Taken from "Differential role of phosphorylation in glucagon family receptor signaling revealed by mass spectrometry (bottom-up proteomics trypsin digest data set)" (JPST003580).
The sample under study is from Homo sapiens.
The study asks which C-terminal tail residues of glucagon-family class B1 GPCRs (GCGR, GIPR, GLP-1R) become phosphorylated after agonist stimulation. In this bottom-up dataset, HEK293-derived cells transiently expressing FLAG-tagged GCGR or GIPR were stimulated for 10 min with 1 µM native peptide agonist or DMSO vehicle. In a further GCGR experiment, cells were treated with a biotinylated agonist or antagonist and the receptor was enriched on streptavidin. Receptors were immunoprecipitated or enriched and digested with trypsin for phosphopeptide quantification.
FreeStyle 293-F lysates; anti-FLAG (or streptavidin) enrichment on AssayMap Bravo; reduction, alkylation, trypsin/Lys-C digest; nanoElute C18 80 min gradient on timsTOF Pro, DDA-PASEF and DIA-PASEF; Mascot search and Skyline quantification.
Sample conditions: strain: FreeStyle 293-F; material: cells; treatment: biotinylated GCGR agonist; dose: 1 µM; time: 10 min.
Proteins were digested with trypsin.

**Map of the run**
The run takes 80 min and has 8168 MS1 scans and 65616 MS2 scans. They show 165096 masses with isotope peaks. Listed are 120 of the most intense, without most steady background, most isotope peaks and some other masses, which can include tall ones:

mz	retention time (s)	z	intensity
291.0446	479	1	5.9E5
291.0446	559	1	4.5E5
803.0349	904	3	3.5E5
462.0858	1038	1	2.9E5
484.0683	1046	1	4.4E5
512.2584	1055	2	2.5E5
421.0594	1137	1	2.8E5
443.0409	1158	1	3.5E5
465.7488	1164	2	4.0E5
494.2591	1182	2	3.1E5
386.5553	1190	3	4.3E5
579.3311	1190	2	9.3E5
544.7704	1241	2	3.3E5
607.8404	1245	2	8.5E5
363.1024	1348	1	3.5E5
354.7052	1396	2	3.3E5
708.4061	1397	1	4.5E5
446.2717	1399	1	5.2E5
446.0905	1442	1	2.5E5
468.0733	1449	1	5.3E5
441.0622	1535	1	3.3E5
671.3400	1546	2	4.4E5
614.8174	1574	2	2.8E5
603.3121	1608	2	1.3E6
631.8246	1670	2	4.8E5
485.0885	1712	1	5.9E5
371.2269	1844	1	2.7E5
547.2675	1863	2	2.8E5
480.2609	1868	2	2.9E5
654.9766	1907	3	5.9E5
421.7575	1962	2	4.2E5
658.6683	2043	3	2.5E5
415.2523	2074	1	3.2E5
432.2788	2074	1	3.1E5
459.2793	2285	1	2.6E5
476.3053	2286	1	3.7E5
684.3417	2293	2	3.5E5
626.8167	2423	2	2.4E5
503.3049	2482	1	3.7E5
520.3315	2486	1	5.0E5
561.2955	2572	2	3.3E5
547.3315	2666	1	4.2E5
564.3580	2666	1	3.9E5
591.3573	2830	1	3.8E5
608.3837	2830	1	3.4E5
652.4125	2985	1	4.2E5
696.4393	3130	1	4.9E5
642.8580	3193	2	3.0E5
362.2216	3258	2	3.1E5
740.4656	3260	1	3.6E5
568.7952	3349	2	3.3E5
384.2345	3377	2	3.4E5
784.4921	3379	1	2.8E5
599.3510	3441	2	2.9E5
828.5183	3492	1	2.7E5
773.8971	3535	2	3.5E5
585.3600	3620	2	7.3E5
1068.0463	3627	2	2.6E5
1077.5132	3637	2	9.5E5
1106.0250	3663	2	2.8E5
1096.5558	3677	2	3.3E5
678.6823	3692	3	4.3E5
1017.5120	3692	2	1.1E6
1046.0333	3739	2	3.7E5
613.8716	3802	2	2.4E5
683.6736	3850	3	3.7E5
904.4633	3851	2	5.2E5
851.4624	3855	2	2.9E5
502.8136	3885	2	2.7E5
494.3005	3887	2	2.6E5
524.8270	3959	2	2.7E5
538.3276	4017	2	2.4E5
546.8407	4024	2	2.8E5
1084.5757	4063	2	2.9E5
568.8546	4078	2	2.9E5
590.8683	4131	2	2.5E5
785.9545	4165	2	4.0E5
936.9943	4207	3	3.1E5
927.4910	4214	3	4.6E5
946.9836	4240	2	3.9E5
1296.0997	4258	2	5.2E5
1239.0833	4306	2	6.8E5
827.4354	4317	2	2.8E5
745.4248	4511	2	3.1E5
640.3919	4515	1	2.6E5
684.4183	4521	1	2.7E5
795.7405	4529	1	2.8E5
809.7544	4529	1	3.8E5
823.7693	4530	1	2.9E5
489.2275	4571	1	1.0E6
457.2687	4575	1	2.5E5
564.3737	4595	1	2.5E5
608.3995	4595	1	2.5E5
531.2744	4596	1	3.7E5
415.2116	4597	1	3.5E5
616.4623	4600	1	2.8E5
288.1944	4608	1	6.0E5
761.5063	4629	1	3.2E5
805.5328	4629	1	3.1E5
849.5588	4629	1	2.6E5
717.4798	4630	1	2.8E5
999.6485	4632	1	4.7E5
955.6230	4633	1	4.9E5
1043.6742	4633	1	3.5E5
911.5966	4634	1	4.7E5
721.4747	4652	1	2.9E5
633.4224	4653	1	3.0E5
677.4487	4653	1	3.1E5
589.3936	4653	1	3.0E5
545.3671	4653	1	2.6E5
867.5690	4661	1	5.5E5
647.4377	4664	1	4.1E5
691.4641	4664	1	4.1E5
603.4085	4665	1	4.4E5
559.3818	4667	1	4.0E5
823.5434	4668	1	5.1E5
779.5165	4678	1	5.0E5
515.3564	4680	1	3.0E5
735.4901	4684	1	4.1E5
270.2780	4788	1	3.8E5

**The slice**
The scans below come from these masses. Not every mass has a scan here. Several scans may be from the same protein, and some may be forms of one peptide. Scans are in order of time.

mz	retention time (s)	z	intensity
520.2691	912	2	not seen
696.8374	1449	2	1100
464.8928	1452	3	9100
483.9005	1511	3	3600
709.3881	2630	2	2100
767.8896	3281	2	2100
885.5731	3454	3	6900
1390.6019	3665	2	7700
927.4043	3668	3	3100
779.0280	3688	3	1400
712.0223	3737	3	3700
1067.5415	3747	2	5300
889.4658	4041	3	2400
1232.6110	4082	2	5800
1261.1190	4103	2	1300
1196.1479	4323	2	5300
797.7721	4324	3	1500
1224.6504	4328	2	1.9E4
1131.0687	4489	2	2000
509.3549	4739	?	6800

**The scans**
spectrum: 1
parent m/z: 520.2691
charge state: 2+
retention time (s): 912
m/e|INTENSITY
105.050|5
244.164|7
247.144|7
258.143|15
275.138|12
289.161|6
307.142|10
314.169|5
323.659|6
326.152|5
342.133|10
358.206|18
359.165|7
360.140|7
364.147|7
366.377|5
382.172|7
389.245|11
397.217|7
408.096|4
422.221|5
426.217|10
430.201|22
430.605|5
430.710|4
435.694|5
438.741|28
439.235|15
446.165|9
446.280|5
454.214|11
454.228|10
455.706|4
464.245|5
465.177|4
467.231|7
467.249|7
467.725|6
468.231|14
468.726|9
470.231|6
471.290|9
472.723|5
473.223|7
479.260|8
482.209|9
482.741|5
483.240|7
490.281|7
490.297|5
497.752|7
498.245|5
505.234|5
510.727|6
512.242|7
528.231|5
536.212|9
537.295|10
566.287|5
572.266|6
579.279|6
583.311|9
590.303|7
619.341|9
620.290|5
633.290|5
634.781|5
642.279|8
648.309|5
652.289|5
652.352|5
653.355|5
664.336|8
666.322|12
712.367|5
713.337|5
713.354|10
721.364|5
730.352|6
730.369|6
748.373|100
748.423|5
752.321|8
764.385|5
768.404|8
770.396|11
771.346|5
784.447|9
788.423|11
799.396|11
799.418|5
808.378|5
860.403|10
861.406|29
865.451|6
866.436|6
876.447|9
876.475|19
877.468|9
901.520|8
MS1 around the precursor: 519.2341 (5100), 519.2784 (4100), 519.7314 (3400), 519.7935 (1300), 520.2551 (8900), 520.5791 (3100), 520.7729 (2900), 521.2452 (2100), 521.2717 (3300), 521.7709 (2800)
Proposed peptides:
1. YKEETIEK, probability 0.99
Protein: Large ribosomal subunit protein uL24 (RPL26, P61254)
What each peak is: 258.143 (y2-H2O+), 275.138 (b2-NH3+), 326.152 (b5++), 342.133 (int(EET-H2O)), 360.140 (int(EET)), 389.245 (y3+), 438.741 (y7++), 490.281 (y4+), 619.341 (y5+), 633.290 (b5-H2O+), 730.369 (y6-H2O+), 748.373 (y6+), 764.385 (b6+), 876.475 (y7+)

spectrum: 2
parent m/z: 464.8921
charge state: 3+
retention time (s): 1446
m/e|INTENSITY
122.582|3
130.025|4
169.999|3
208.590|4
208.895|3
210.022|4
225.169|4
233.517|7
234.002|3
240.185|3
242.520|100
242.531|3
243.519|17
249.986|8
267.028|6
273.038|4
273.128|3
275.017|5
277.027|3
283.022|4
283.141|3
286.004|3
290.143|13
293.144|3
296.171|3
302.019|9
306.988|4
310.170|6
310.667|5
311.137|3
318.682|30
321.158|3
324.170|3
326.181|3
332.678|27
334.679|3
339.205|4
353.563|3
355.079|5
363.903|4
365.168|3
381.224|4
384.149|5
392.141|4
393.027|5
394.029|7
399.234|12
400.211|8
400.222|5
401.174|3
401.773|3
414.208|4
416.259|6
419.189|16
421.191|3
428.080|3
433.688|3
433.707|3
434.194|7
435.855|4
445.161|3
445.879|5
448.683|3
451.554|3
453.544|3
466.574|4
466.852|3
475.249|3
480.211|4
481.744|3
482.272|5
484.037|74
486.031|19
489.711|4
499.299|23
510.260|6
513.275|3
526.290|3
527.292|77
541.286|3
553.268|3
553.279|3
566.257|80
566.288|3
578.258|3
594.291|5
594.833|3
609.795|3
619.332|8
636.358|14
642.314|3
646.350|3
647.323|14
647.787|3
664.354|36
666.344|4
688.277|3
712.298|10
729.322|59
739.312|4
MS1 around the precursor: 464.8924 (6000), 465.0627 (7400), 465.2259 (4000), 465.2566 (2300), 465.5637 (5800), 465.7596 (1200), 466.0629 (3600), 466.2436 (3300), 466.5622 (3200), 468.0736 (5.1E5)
Proposed peptides:
1. RIEQHYFEDR, probability 0.99
Protein: Metaxin-2 (MTX2, O75431)
What each peak is: 290.143 (y2+), 324.170 (b5-NH3++), 332.678 (b5++), 365.168 (y5++), 381.224 (b3-H2O+), 399.234 (b3+), 401.174 (y3-H2O+), 414.208 (b6++), 419.189 (y3+), 433.688 (y6++), 499.299 (a4+), 510.260 (b4-NH3+), 527.292 (b4+), 566.257 (y4+), 636.358 (a5+), 646.350 (b5-H2O+), 647.323 (b5-NH3+), 664.354 (b5+), 712.298 (y5-NH3+), 729.322 (y5+)

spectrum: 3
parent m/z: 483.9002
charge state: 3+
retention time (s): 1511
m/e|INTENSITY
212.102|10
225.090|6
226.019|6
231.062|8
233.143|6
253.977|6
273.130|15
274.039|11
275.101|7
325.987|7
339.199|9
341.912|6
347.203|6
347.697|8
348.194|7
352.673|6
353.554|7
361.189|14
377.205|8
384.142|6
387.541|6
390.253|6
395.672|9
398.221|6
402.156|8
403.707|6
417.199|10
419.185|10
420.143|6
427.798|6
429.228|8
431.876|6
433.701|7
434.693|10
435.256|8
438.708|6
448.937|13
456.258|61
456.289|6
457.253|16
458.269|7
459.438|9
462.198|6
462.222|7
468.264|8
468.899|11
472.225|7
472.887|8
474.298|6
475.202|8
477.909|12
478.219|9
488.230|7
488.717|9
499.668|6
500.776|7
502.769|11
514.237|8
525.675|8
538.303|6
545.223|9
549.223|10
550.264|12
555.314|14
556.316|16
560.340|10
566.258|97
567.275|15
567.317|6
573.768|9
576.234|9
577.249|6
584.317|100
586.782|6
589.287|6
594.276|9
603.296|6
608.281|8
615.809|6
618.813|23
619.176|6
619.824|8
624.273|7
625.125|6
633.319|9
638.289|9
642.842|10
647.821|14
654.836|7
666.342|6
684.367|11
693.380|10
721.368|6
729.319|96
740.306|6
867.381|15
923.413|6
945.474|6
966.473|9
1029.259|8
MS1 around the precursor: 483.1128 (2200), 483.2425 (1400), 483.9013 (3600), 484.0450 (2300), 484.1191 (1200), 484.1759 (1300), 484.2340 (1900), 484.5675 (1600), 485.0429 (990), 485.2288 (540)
Relative to scan 2, the neutral mass is about 57.02 Da heavier. The peaks in common include scan 2's y3+, y4+ and y5+. Moved by the same mass, divided by the ion's charge: that scan's b3+ to 456.258, b4+ to 584.317, b5+ to 721.368, b5++ to 361.189.
Proposed peptides:
1. (+57.02)-RIEQHYFEDR, probability 0.60
2. RIE(+57.02)QHYFEDR, probability 0.05
The doubt is over which residue is modified.
Protein: Metaxin-2 (MTX2, O75431), if the peptide is right
What each peak is under the best match: 352.673 (b5-NH3++), 361.189 (b5++), 402.156 (y3-NH3+), 419.185 (y3+), 433.701 (y6++), 456.258 (b3+), 478.219 (prec-NH3+++), 488.717 (y7-H2O++), 549.223 (y4-NH3+), 556.316 (a4+), 566.258 (y4+), 584.317 (b4+), 638.289 (b9++), 693.380 (a5+), 721.368 (b5+), 729.319 (y5+)

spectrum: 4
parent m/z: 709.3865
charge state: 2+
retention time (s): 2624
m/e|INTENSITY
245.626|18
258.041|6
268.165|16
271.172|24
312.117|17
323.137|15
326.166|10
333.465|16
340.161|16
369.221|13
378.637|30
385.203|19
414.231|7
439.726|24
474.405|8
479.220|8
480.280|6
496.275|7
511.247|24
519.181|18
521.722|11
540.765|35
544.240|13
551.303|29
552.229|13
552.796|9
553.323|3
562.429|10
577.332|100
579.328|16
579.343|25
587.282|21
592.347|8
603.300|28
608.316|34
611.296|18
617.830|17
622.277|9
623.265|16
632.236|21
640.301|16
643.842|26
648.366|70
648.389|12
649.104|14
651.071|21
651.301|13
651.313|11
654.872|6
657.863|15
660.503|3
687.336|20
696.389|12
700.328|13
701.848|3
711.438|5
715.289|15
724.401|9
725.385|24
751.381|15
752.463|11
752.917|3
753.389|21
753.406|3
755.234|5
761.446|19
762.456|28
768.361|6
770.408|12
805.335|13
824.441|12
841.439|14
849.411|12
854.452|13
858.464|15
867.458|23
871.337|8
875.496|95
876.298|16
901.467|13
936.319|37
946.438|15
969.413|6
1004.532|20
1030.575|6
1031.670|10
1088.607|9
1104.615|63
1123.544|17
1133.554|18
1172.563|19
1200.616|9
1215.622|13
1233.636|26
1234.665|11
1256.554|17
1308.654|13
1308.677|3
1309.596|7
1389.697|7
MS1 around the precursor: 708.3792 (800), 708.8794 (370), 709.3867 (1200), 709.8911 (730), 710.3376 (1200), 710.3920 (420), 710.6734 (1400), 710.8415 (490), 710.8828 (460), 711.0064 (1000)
Proposed peptides:
1. LAETQNIAPSFVK, probability 0.99
Protein: ATP-dependent zinc metalloprotease YME1L1 (YME1L1, Q96TA2)
What each peak is: 480.280 (y4+), 552.796 (y10++), 577.332 (y5+), 608.316 (y11-H2O++), 640.301 (b6-NH3+), 643.842 (y12-H2O++), 648.366 (y6+), 753.389 (b7-NH3+), 761.446 (y7+), 770.408 (b7+), 841.439 (b8+), 858.464 (y8-NH3+), 875.496 (y8+), 1104.615 (y10+), 1215.622 (y11-H2O+), 1233.636 (y11+)

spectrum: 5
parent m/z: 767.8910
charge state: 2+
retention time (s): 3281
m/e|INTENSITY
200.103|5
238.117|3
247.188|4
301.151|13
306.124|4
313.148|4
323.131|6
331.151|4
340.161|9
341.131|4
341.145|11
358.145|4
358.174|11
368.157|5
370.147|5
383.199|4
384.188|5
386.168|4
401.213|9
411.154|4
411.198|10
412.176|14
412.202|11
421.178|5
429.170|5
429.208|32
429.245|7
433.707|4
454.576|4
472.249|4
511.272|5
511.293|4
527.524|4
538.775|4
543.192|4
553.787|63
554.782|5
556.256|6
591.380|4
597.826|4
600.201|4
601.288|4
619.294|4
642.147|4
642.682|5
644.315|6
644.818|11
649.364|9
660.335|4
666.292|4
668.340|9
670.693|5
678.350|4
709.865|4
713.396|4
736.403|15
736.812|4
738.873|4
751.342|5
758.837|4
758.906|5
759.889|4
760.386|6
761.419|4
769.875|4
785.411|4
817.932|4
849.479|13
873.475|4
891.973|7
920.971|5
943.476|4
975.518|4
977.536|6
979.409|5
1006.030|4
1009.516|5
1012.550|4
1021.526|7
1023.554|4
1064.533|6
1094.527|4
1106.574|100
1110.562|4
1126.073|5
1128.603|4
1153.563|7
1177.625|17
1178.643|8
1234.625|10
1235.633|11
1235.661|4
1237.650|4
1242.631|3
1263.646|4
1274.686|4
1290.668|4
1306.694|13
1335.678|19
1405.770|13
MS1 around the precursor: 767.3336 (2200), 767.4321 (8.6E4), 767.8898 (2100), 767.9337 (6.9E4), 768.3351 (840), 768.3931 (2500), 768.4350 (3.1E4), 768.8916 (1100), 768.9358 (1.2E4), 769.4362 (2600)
Proposed peptides:
1. AQTGAPC(+57.02)LSFDIVR, probability 0.99
Protein: Glutamate-rich WD repeat-containing protein 1 (GRWD1, Q9BQ67)
What each peak is: 200.103 (b2+), 301.151 (b3+), 340.161 (b4-H2O+), 341.145 (b4-NH3+), 358.174 (b4+), 401.213 (a5+), 411.198 (b5-H2O+), 412.176 (b5-NH3+), 429.208 (b5+), 553.787 (y9++), 649.364 (y5+), 668.340 (y12++), 736.403 (y6+), 849.479 (y7+), 1009.516 (y8+), 1106.574 (y9+), 1177.625 (y10+), 1234.625 (y11+), 1235.633 (y11+ isotope), 1335.678 (y12+)

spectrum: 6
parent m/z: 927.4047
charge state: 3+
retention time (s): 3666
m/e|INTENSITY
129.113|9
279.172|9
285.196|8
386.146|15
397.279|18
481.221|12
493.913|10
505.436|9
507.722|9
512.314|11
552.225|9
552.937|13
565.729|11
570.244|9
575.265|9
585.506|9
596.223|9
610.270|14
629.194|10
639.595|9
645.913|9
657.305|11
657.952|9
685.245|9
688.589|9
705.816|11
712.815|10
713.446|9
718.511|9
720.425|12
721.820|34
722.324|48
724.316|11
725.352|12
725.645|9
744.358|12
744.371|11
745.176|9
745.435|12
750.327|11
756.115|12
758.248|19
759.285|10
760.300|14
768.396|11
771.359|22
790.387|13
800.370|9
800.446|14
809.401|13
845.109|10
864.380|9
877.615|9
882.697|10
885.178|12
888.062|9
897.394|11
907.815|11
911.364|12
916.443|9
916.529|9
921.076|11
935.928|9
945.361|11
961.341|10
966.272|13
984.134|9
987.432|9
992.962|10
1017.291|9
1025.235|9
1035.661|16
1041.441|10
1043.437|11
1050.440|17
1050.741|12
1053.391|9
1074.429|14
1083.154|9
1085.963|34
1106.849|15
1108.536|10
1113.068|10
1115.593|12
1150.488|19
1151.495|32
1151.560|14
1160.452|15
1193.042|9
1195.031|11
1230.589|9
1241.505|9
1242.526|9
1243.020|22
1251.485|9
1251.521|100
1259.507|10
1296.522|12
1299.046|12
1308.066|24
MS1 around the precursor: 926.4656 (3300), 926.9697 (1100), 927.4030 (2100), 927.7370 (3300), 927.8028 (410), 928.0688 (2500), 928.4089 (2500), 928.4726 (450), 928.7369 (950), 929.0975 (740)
Proposed peptides:
1. ALVLDC(+57.02)HYPEDEVGQEDEAESDIF, probability 0.90
Protein: Complement component 1 Q subcomponent-binding protein, mitochondrial (C1QBP, Q07021)
What each peak is: 279.172 (y2+), 397.279 (b4+), 481.221 (y4+), 512.314 (b5+), 570.244 (int(PEDEV)), 610.270 (y5+), 657.305 (b11++), 712.815 (b12-H2O++), 721.820 (b12++), 722.324 (b12++ isotope), 771.359 (b13++), 809.401 (b7+), 1041.441 (b18-H2O++), 1050.440 (b18++), 1085.963 (b19++), 1150.488 (b20++), 1242.526 (b22-H2O++), 1243.020 (b22-NH3++), 1251.521 (b22++), 1299.046 (b23-H2O++), 1308.066 (b23++)

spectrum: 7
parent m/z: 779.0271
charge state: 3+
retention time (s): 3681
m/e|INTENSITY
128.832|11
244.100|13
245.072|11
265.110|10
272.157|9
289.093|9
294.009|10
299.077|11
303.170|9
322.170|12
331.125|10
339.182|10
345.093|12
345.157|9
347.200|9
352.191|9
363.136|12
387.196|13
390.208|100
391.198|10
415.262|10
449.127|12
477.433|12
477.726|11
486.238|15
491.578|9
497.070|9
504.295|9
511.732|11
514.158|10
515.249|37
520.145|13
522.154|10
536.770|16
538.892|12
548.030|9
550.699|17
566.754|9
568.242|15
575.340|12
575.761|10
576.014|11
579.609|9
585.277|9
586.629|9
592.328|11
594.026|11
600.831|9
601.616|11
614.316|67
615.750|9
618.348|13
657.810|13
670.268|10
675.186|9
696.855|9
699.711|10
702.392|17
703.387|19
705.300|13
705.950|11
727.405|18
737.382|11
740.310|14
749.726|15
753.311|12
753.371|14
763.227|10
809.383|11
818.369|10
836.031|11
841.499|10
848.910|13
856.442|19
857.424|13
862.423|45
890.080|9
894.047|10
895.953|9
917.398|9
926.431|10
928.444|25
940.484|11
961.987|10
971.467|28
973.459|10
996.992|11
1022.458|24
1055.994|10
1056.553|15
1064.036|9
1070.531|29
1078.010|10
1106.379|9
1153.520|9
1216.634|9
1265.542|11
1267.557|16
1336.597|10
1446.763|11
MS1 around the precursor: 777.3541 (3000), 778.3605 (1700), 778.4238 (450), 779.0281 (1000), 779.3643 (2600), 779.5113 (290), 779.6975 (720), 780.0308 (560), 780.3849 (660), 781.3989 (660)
Proposed peptides:
1. (+57.02)-TLDQVLEDVDQC(+57.02)C(+57.02)QALSQR, probability 0.70
Protein: Metaxin-2 (MTX2, O75431), if the peptide is right
What each peak is: 272.157 (b2+), 390.208 (y3+), 449.127 (int(QC(+57.02)C(+57.02))), 511.732 (y8++), 515.249 (b4+), 566.754 (y9-H2O++), 575.761 (y9++), 614.316 (b5+), 702.392 (y6+), 727.405 (b6+), 740.310 (y12++), 856.442 (b7+), 862.423 (y7+), 971.467 (b8+), 1022.458 (y8+), 1070.531 (b9+), 1265.542 (y10+)

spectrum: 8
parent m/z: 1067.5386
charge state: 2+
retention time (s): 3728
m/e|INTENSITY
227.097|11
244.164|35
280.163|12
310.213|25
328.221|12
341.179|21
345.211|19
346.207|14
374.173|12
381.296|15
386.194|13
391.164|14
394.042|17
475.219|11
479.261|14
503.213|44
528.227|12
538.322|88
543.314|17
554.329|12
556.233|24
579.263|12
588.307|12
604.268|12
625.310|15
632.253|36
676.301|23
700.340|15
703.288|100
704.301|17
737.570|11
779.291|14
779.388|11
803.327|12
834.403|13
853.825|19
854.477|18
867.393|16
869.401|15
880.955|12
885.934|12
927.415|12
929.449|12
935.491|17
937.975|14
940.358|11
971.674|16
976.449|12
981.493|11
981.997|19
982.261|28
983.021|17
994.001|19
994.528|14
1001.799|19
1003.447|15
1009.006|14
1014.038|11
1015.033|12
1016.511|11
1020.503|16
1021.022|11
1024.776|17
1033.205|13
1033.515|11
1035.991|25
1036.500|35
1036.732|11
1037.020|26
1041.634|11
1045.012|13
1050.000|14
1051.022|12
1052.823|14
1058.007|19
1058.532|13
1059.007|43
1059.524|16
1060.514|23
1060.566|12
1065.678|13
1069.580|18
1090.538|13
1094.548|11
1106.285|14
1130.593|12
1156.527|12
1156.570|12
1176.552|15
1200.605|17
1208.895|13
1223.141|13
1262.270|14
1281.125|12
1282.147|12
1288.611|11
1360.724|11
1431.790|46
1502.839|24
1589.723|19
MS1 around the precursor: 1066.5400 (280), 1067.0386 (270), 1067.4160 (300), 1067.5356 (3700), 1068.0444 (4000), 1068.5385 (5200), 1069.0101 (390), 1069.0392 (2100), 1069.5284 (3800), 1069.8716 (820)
Proposed peptides:
1. FPEEEAPSTVLSQNLFTPK, probability 0.90
Protein: Dolichyl-diphosphooligosaccharide--protein glycosyltransferase subunit 2 (RPN2, P04844)
What each peak is: 244.164 (y2+), 345.211 (y3+), 374.173 (b3+), 475.219 (a4+), 503.213 (b4+), 632.253 (b5+), 703.288 (b6+), 880.955 (y16++), 994.001 (y18++), 1058.532 (prec-H2O++), 1059.007 (prec-NH3++), 1431.790 (y13+), 1502.839 (y14+)

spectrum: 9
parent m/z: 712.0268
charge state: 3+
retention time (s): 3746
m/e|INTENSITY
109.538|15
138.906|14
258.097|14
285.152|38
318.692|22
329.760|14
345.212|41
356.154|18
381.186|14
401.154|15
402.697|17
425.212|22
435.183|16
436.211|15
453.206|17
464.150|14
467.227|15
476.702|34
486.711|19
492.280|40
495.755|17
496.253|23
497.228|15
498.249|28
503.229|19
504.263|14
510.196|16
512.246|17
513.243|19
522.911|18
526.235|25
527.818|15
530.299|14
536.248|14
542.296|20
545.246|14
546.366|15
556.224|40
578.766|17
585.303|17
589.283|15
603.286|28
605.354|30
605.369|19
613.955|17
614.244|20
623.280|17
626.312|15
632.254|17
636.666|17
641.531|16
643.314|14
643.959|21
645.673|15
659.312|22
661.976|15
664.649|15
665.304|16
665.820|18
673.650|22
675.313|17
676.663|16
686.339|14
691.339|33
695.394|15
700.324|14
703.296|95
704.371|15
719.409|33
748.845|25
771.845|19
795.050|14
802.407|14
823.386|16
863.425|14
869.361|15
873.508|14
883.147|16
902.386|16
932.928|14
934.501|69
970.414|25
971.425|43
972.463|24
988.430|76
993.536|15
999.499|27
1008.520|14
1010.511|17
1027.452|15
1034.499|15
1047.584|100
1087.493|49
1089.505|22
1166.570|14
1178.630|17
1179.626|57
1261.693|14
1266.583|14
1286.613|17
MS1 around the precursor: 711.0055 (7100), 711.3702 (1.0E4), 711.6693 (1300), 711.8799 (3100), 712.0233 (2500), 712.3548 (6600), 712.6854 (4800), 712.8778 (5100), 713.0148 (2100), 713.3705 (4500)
Same neutral mass as scan 8, in a different charge state and at about the same time. Recurring here: scan 8's b5+, b6+ and y3+.
Proposed peptides:
1. FPEEEAPSTVLSQNLFTPK, probability 0.99
Protein: Dolichyl-diphosphooligosaccharide--protein glycosyltransferase subunit 2 (RPN2, P04844)
What each peak is: 345.212 (y3+), 356.154 (b3-H2O+), 492.280 (y4+), 556.224 (int(PEEEA)), 605.369 (y5+), 614.244 (b5-H2O+), 632.254 (b5+), 703.296 (b6+), 719.409 (y6+), 869.361 (b8-H2O+), 934.501 (y8+), 970.414 (b9-H2O+), 988.430 (b9+), 1047.584 (y9+), 1087.493 (b10+)

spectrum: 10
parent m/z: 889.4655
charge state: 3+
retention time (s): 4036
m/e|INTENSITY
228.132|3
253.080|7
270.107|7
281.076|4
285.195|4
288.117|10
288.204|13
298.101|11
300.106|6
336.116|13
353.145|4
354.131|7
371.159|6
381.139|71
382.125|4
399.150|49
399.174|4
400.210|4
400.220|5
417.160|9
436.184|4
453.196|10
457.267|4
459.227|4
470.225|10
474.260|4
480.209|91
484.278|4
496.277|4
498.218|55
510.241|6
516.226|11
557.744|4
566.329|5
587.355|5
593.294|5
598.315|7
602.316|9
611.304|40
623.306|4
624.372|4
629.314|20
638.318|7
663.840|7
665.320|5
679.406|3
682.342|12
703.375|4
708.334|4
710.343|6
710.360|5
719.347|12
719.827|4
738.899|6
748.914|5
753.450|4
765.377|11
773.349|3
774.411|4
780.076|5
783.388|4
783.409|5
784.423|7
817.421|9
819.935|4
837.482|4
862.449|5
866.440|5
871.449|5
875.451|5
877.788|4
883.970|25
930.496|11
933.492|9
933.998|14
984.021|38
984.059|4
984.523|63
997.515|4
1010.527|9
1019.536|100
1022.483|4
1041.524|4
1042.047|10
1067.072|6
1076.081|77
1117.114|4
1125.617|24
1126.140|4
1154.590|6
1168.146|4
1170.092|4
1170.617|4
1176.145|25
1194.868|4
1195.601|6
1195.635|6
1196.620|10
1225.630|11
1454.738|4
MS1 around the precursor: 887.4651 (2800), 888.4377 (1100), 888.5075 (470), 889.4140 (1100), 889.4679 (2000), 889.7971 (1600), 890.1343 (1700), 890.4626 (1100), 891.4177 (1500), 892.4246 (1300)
Proposed peptides:
1. (+57.02)-EETVLATVQALQTASHLSQQADLR, probability 0.40
2. EE(+57.02)TVLATVQALQTASHLSQQADLR, probability 0.20
3. E(+57.02)ETVLATVQALQTASHLSQQADLR, probability 0.15
The doubt is over which residue is modified.
Protein: Dolichyl-diphosphooligosaccharide--protein glycosyltransferase subunit 2 (RPN2, P04844), if the peptide is right
What each peak is under the best match: 288.117 (a2+), 288.204 (y2+), 298.101 (b2-H2O+), 399.150 (b3-H2O+), 400.210 (y7-H2O++), 400.220 (int(ATVQ)), 417.160 (b3+), 474.260 (y4+), 498.218 (b4-H2O+), 516.226 (b4+), 602.316 (y5+), 611.304 (b5-H2O+), 629.314 (b5+), 663.840 (y12++), 682.342 (b6-H2O+), 719.347 (y13-NH3++), 783.388 (b7-H2O+), 784.423 (y14++), 817.421 (y7+), 819.935 (y15++), 875.451 (y16-NH3++), 883.970 (y16++), 930.496 (y8+), 933.492 (y17++), 933.998 (y17++ isotope), 984.021 (y18++), 984.523 (y18++ isotope), 1010.527 (b9-H2O+), 1019.536 (y19++), 1067.072 (y20-H2O++), 1076.081 (y20++), 1117.114 (y21-NH3++), 1125.617 (y21++), 1154.590 (y10+), 1176.145 (y22++), 1195.635 (b11-NH3+), 1225.630 (y11+), 1454.738 (y13+)

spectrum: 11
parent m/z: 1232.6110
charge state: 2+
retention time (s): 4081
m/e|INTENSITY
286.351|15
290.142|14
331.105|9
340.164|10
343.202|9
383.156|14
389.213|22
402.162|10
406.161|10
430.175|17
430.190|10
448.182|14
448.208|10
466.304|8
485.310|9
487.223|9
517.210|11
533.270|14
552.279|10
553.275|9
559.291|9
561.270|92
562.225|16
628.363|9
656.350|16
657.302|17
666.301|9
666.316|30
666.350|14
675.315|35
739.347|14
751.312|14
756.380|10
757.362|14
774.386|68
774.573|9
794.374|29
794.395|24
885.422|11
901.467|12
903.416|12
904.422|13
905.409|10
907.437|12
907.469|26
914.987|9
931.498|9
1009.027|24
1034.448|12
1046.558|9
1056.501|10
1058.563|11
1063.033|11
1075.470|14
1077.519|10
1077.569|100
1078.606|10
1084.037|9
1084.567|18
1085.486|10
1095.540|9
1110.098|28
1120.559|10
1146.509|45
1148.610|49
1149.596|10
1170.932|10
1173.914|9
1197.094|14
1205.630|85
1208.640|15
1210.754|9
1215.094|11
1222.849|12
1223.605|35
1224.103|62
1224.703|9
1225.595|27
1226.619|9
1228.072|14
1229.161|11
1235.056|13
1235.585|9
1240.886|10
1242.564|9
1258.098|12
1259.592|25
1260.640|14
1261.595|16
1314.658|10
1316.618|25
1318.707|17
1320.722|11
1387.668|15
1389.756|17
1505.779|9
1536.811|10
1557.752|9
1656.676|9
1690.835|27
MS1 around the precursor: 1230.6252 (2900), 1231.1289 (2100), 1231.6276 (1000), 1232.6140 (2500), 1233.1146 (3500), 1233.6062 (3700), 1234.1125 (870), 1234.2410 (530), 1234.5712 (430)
Proposed peptides:
1. SC(+57.02)TVLNVEGDALGAGLLQNYVDR, probability 0.99
Protein: Neutral amino acid transporter B(0) (SLC1A5, Q15758)
What each peak is: 290.142 (y2+), 331.105 (b3-H2O+), 389.213 (y3+), 430.175 (b4-H2O+), 448.182 (b4+), 552.279 (y4+), 561.270 (b5+), 657.302 (b6-H2O+), 666.316 (y5+), 675.315 (b6+), 756.380 (b7-H2O+), 757.362 (b7-NH3+), 774.386 (b7+), 794.374 (y6+), 885.422 (b8-H2O+), 903.416 (b8+), 904.422 (b8+ isotope), 907.469 (y7+), 1009.027 (y19++), 1058.563 (y20++), 1075.470 (b10+), 1077.569 (y9+), 1146.509 (b11+), 1148.610 (y10+), 1205.630 (y11+), 1223.605 (prec-H2O++), 1224.103 (prec-NH3++), 1242.564 (b12-NH3+), 1259.592 (b12+), 1316.618 (b13+), 1318.707 (y12+), 1387.668 (b14+), 1389.756 (y13+), 1557.752 (b16+), 1690.835 (y16+)

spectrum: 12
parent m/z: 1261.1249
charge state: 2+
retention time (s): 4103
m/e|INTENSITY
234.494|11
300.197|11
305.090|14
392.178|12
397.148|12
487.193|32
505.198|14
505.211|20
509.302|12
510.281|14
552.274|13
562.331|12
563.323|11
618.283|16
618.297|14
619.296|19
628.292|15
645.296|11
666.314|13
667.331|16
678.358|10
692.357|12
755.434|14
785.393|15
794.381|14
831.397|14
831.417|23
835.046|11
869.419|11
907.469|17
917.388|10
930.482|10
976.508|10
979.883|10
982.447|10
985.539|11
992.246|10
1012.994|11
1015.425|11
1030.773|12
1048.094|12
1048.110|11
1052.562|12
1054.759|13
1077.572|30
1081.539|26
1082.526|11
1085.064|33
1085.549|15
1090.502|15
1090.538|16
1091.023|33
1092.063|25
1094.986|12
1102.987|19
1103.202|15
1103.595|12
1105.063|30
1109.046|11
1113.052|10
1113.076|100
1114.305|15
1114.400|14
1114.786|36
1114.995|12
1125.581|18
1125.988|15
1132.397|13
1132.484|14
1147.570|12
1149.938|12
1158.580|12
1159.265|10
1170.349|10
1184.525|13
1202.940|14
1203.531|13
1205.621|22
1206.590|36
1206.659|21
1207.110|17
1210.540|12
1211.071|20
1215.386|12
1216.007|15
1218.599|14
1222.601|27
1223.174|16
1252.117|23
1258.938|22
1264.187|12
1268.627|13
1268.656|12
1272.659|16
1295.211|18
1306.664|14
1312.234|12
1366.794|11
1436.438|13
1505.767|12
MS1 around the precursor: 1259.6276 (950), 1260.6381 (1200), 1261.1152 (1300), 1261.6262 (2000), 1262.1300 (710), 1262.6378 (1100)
Relative to scan 11, this peptide measures about 57.03 Da heavier. Shared peaks include scan 11's y4+, y5+, y6+, y7+, y9+ and y11+. Shifted by that mass: that scan's b4+ to 505.211, b5+ to 618.297, b7+ to 831.397, b10+ to 1132.484, b11+ to 1203.531.
Proposed peptides:
1. (+57.02)-SC(+57.02)TVLNVEGDALGAGLLQNYVDR, probability 0.90
Protein: Neutral amino acid transporter B(0) (SLC1A5, Q15758)
What each peak is: 305.090 (b2+), 487.193 (b4-H2O+), 505.211 (b4+), 552.274 (y4+), 618.297 (b5+), 666.314 (y5+), 794.381 (y6+), 831.397 (b7+), 907.469 (y7+), 1077.572 (y9+), 1132.484 (b10+), 1203.531 (b11+), 1205.621 (y11+), 1252.117 (prec-H2O++)

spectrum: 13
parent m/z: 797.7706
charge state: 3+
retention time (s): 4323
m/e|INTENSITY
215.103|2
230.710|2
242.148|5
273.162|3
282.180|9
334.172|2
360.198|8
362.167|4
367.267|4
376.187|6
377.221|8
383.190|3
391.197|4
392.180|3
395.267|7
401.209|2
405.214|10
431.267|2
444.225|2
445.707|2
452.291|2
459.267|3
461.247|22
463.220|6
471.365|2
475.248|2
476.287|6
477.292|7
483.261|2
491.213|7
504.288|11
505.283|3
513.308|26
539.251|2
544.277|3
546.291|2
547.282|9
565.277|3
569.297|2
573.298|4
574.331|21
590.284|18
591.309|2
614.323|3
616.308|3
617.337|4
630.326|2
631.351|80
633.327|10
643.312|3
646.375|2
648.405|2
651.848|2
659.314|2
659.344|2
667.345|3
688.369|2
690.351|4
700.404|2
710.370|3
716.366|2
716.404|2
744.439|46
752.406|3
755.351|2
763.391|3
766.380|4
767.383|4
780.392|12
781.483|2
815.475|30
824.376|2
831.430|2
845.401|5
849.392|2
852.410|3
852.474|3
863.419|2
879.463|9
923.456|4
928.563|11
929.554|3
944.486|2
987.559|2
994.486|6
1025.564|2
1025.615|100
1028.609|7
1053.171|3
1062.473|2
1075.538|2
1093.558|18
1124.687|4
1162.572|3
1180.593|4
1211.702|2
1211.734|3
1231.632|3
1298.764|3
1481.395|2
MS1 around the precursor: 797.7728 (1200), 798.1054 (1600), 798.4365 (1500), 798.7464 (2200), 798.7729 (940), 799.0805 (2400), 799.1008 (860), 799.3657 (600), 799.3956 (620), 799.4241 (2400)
Proposed peptides:
1. GIAYVEFVDVSSVPLAIGLTGQR, probability 0.99
Protein: RNA-binding protein 39 (RBM39, Q14498)
What each peak is: 215.103 (int(VD)), 242.148 (b3+), 282.180 (int(PLA)), 360.198 (y3+), 376.187 (int(VEF)), 377.221 (a4+), 392.180 (int(YVE)), 395.267 (int(PLAI)), 405.214 (b4+), 444.225 (y4-NH3+), 452.291 (int(PLAIG)), 461.247 (y4+), 463.220 (int(AYVE)), 476.287 (a5+), 491.213 (int(EFVD)), 504.288 (b5+), 513.308 (y10++), 539.251 (int(YVEF)), 574.331 (y5+), 614.323 (y6-NH3+), 631.351 (y6+), 633.327 (b6+), 744.439 (y7+), 780.392 (b7+), 815.475 (y8+), 879.463 (b8+), 928.563 (y9+), 994.486 (b9+), 1025.615 (y10+), 1075.538 (b10-H2O+), 1093.558 (b10+), 1124.687 (y11+), 1162.572 (b11-H2O+), 1180.593 (b11+), 1211.702 (y12+), 1298.764 (y13+)

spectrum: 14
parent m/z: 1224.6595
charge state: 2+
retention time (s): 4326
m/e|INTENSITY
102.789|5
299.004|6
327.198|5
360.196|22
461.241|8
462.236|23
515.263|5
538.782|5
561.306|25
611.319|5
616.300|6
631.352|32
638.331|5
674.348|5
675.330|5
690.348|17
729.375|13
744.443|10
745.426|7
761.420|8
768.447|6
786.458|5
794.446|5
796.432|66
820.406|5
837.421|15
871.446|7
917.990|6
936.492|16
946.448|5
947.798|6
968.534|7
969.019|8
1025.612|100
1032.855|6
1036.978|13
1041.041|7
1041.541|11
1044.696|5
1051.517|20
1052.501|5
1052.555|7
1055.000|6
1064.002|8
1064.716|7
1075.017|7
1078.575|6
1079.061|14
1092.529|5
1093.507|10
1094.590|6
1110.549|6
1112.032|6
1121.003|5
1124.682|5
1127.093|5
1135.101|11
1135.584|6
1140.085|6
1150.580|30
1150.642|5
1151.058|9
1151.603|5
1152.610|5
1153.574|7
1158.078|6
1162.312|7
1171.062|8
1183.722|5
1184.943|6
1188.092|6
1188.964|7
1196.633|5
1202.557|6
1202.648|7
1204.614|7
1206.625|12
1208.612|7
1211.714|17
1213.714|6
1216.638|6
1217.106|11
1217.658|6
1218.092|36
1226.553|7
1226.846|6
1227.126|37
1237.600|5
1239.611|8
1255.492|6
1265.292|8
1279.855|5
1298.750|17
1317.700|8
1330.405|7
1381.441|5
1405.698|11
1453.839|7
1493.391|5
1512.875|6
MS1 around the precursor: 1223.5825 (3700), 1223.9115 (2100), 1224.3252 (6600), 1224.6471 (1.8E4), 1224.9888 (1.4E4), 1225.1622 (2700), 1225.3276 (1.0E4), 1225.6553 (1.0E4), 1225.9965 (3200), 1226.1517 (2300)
Compared with scan 13, this peptide measures about 57.01 Da heavier. The peaks in common include scan 13's y3+, y4+, y6+, y7+, y10+, y11+, y12+ and y13+. Moved by the same mass: that scan's b4+ to 462.236, b5+ to 561.306, b6+ to 690.348, b7+ to 837.421, b8+ to 936.492.
Proposed peptides:
1. (+57.02)-GIAYVEFVDVSSVPLAIGLTGQR, probability 0.75
Protein: RNA-binding protein 39 (RBM39, Q14498), if the peptide is right
What each peak is: 360.196 (y3+), 461.241 (y4+), 462.236 (b4+), 561.306 (b5+), 631.352 (y6+), 690.348 (b6+), 744.443 (y7+), 837.421 (b7+), 936.492 (b8+), 1025.612 (y10+), 1051.517 (b9+), 1124.682 (y11+), 1150.580 (b10+), 1211.714 (y12+), 1237.600 (b11+), 1298.750 (y13+), 1405.698 (b13-H2O+)

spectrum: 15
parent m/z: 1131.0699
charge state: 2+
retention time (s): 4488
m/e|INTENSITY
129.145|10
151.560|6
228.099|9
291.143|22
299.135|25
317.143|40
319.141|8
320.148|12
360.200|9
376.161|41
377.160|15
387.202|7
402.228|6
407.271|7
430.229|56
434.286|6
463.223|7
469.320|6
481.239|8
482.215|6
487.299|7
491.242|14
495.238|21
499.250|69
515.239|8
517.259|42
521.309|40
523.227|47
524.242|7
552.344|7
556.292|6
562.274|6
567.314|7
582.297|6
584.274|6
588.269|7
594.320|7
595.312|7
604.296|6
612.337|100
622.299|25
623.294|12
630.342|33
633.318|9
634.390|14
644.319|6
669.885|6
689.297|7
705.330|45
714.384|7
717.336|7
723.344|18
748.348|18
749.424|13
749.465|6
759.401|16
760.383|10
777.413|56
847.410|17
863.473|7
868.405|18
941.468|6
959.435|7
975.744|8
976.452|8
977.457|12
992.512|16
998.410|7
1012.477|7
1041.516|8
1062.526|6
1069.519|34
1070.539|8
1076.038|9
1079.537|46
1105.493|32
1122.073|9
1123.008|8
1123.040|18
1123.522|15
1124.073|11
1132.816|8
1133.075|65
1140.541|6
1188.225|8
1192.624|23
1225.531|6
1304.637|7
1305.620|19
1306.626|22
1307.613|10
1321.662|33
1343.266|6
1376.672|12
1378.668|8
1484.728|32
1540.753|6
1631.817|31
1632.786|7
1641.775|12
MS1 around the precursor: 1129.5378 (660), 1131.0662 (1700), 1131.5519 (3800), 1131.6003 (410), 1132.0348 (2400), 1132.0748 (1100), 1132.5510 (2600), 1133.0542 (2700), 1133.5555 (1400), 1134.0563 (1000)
Proposed peptides:
1. (+57.02)-STAISLFYELSENDLNFIK, probability 0.75
Protein: Elongation factor 2 (EEF2, P13639), if the peptide is right
What each peak is: 228.099 (b2-H2O+), 299.135 (b3-H2O+), 317.143 (b3+), 407.271 (y3+), 430.229 (b4+), 499.250 (b5-H2O+), 517.259 (b5+), 521.309 (y4+), 612.337 (b6-H2O+), 630.342 (b6+), 634.390 (y5+), 749.424 (y6+), 759.401 (b7-H2O+), 777.413 (b7+), 863.473 (y7+), 992.512 (y8+), 1062.526 (y9-NH3+), 1069.519 (b9+), 1079.537 (y9+), 1122.073 (prec-H2O++), 1192.624 (y10+), 1304.637 (y11-NH3+), 1321.662 (y11+), 1484.728 (y12+), 1631.817 (y13+)

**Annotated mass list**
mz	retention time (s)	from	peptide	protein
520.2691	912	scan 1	YKEETIEK	RPL26
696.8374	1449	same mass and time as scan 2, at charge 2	RIEQHYFEDR	MTX2
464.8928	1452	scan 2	RIEQHYFEDR	MTX2
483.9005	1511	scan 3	(+57.02)-RIEQHYFEDR (uncertain)	MTX2, if the peptide is right
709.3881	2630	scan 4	LAETQNIAPSFVK	YME1L1
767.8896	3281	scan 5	AQTGAPC(+57.02)LSFDIVR	GRWD1
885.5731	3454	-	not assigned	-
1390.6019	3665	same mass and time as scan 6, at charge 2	ALVLDC(+57.02)HYPEDEVGQEDEAESDIF	C1QBP
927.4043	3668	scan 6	ALVLDC(+57.02)HYPEDEVGQEDEAESDIF	C1QBP
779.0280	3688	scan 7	(+57.02)-TLDQVLEDVDQC(+57.02)C(+57.02)QALSQR (uncertain)	MTX2, if the peptide is right
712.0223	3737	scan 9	FPEEEAPSTVLSQNLFTPK	RPN2
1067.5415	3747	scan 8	FPEEEAPSTVLSQNLFTPK	RPN2
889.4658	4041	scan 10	(+57.02)-EETVLATVQALQTASHLSQQADLR (only a guess)	RPN2, if the peptide is right
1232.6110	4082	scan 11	SC(+57.02)TVLNVEGDALGAGLLQNYVDR	SLC1A5
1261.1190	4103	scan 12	(+57.02)-SC(+57.02)TVLNVEGDALGAGLLQNYVDR	SLC1A5
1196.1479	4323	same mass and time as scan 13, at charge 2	GIAYVEFVDVSSVPLAIGLTGQR	RBM39
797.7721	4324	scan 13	GIAYVEFVDVSSVPLAIGLTGQR	RBM39
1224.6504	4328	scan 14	(+57.02)-GIAYVEFVDVSSVPLAIGLTGQR (uncertain)	RBM39, if the peptide is right
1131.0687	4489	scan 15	(+57.02)-STAISLFYELSENDLNFIK (uncertain)	EEF2, if the peptide is right
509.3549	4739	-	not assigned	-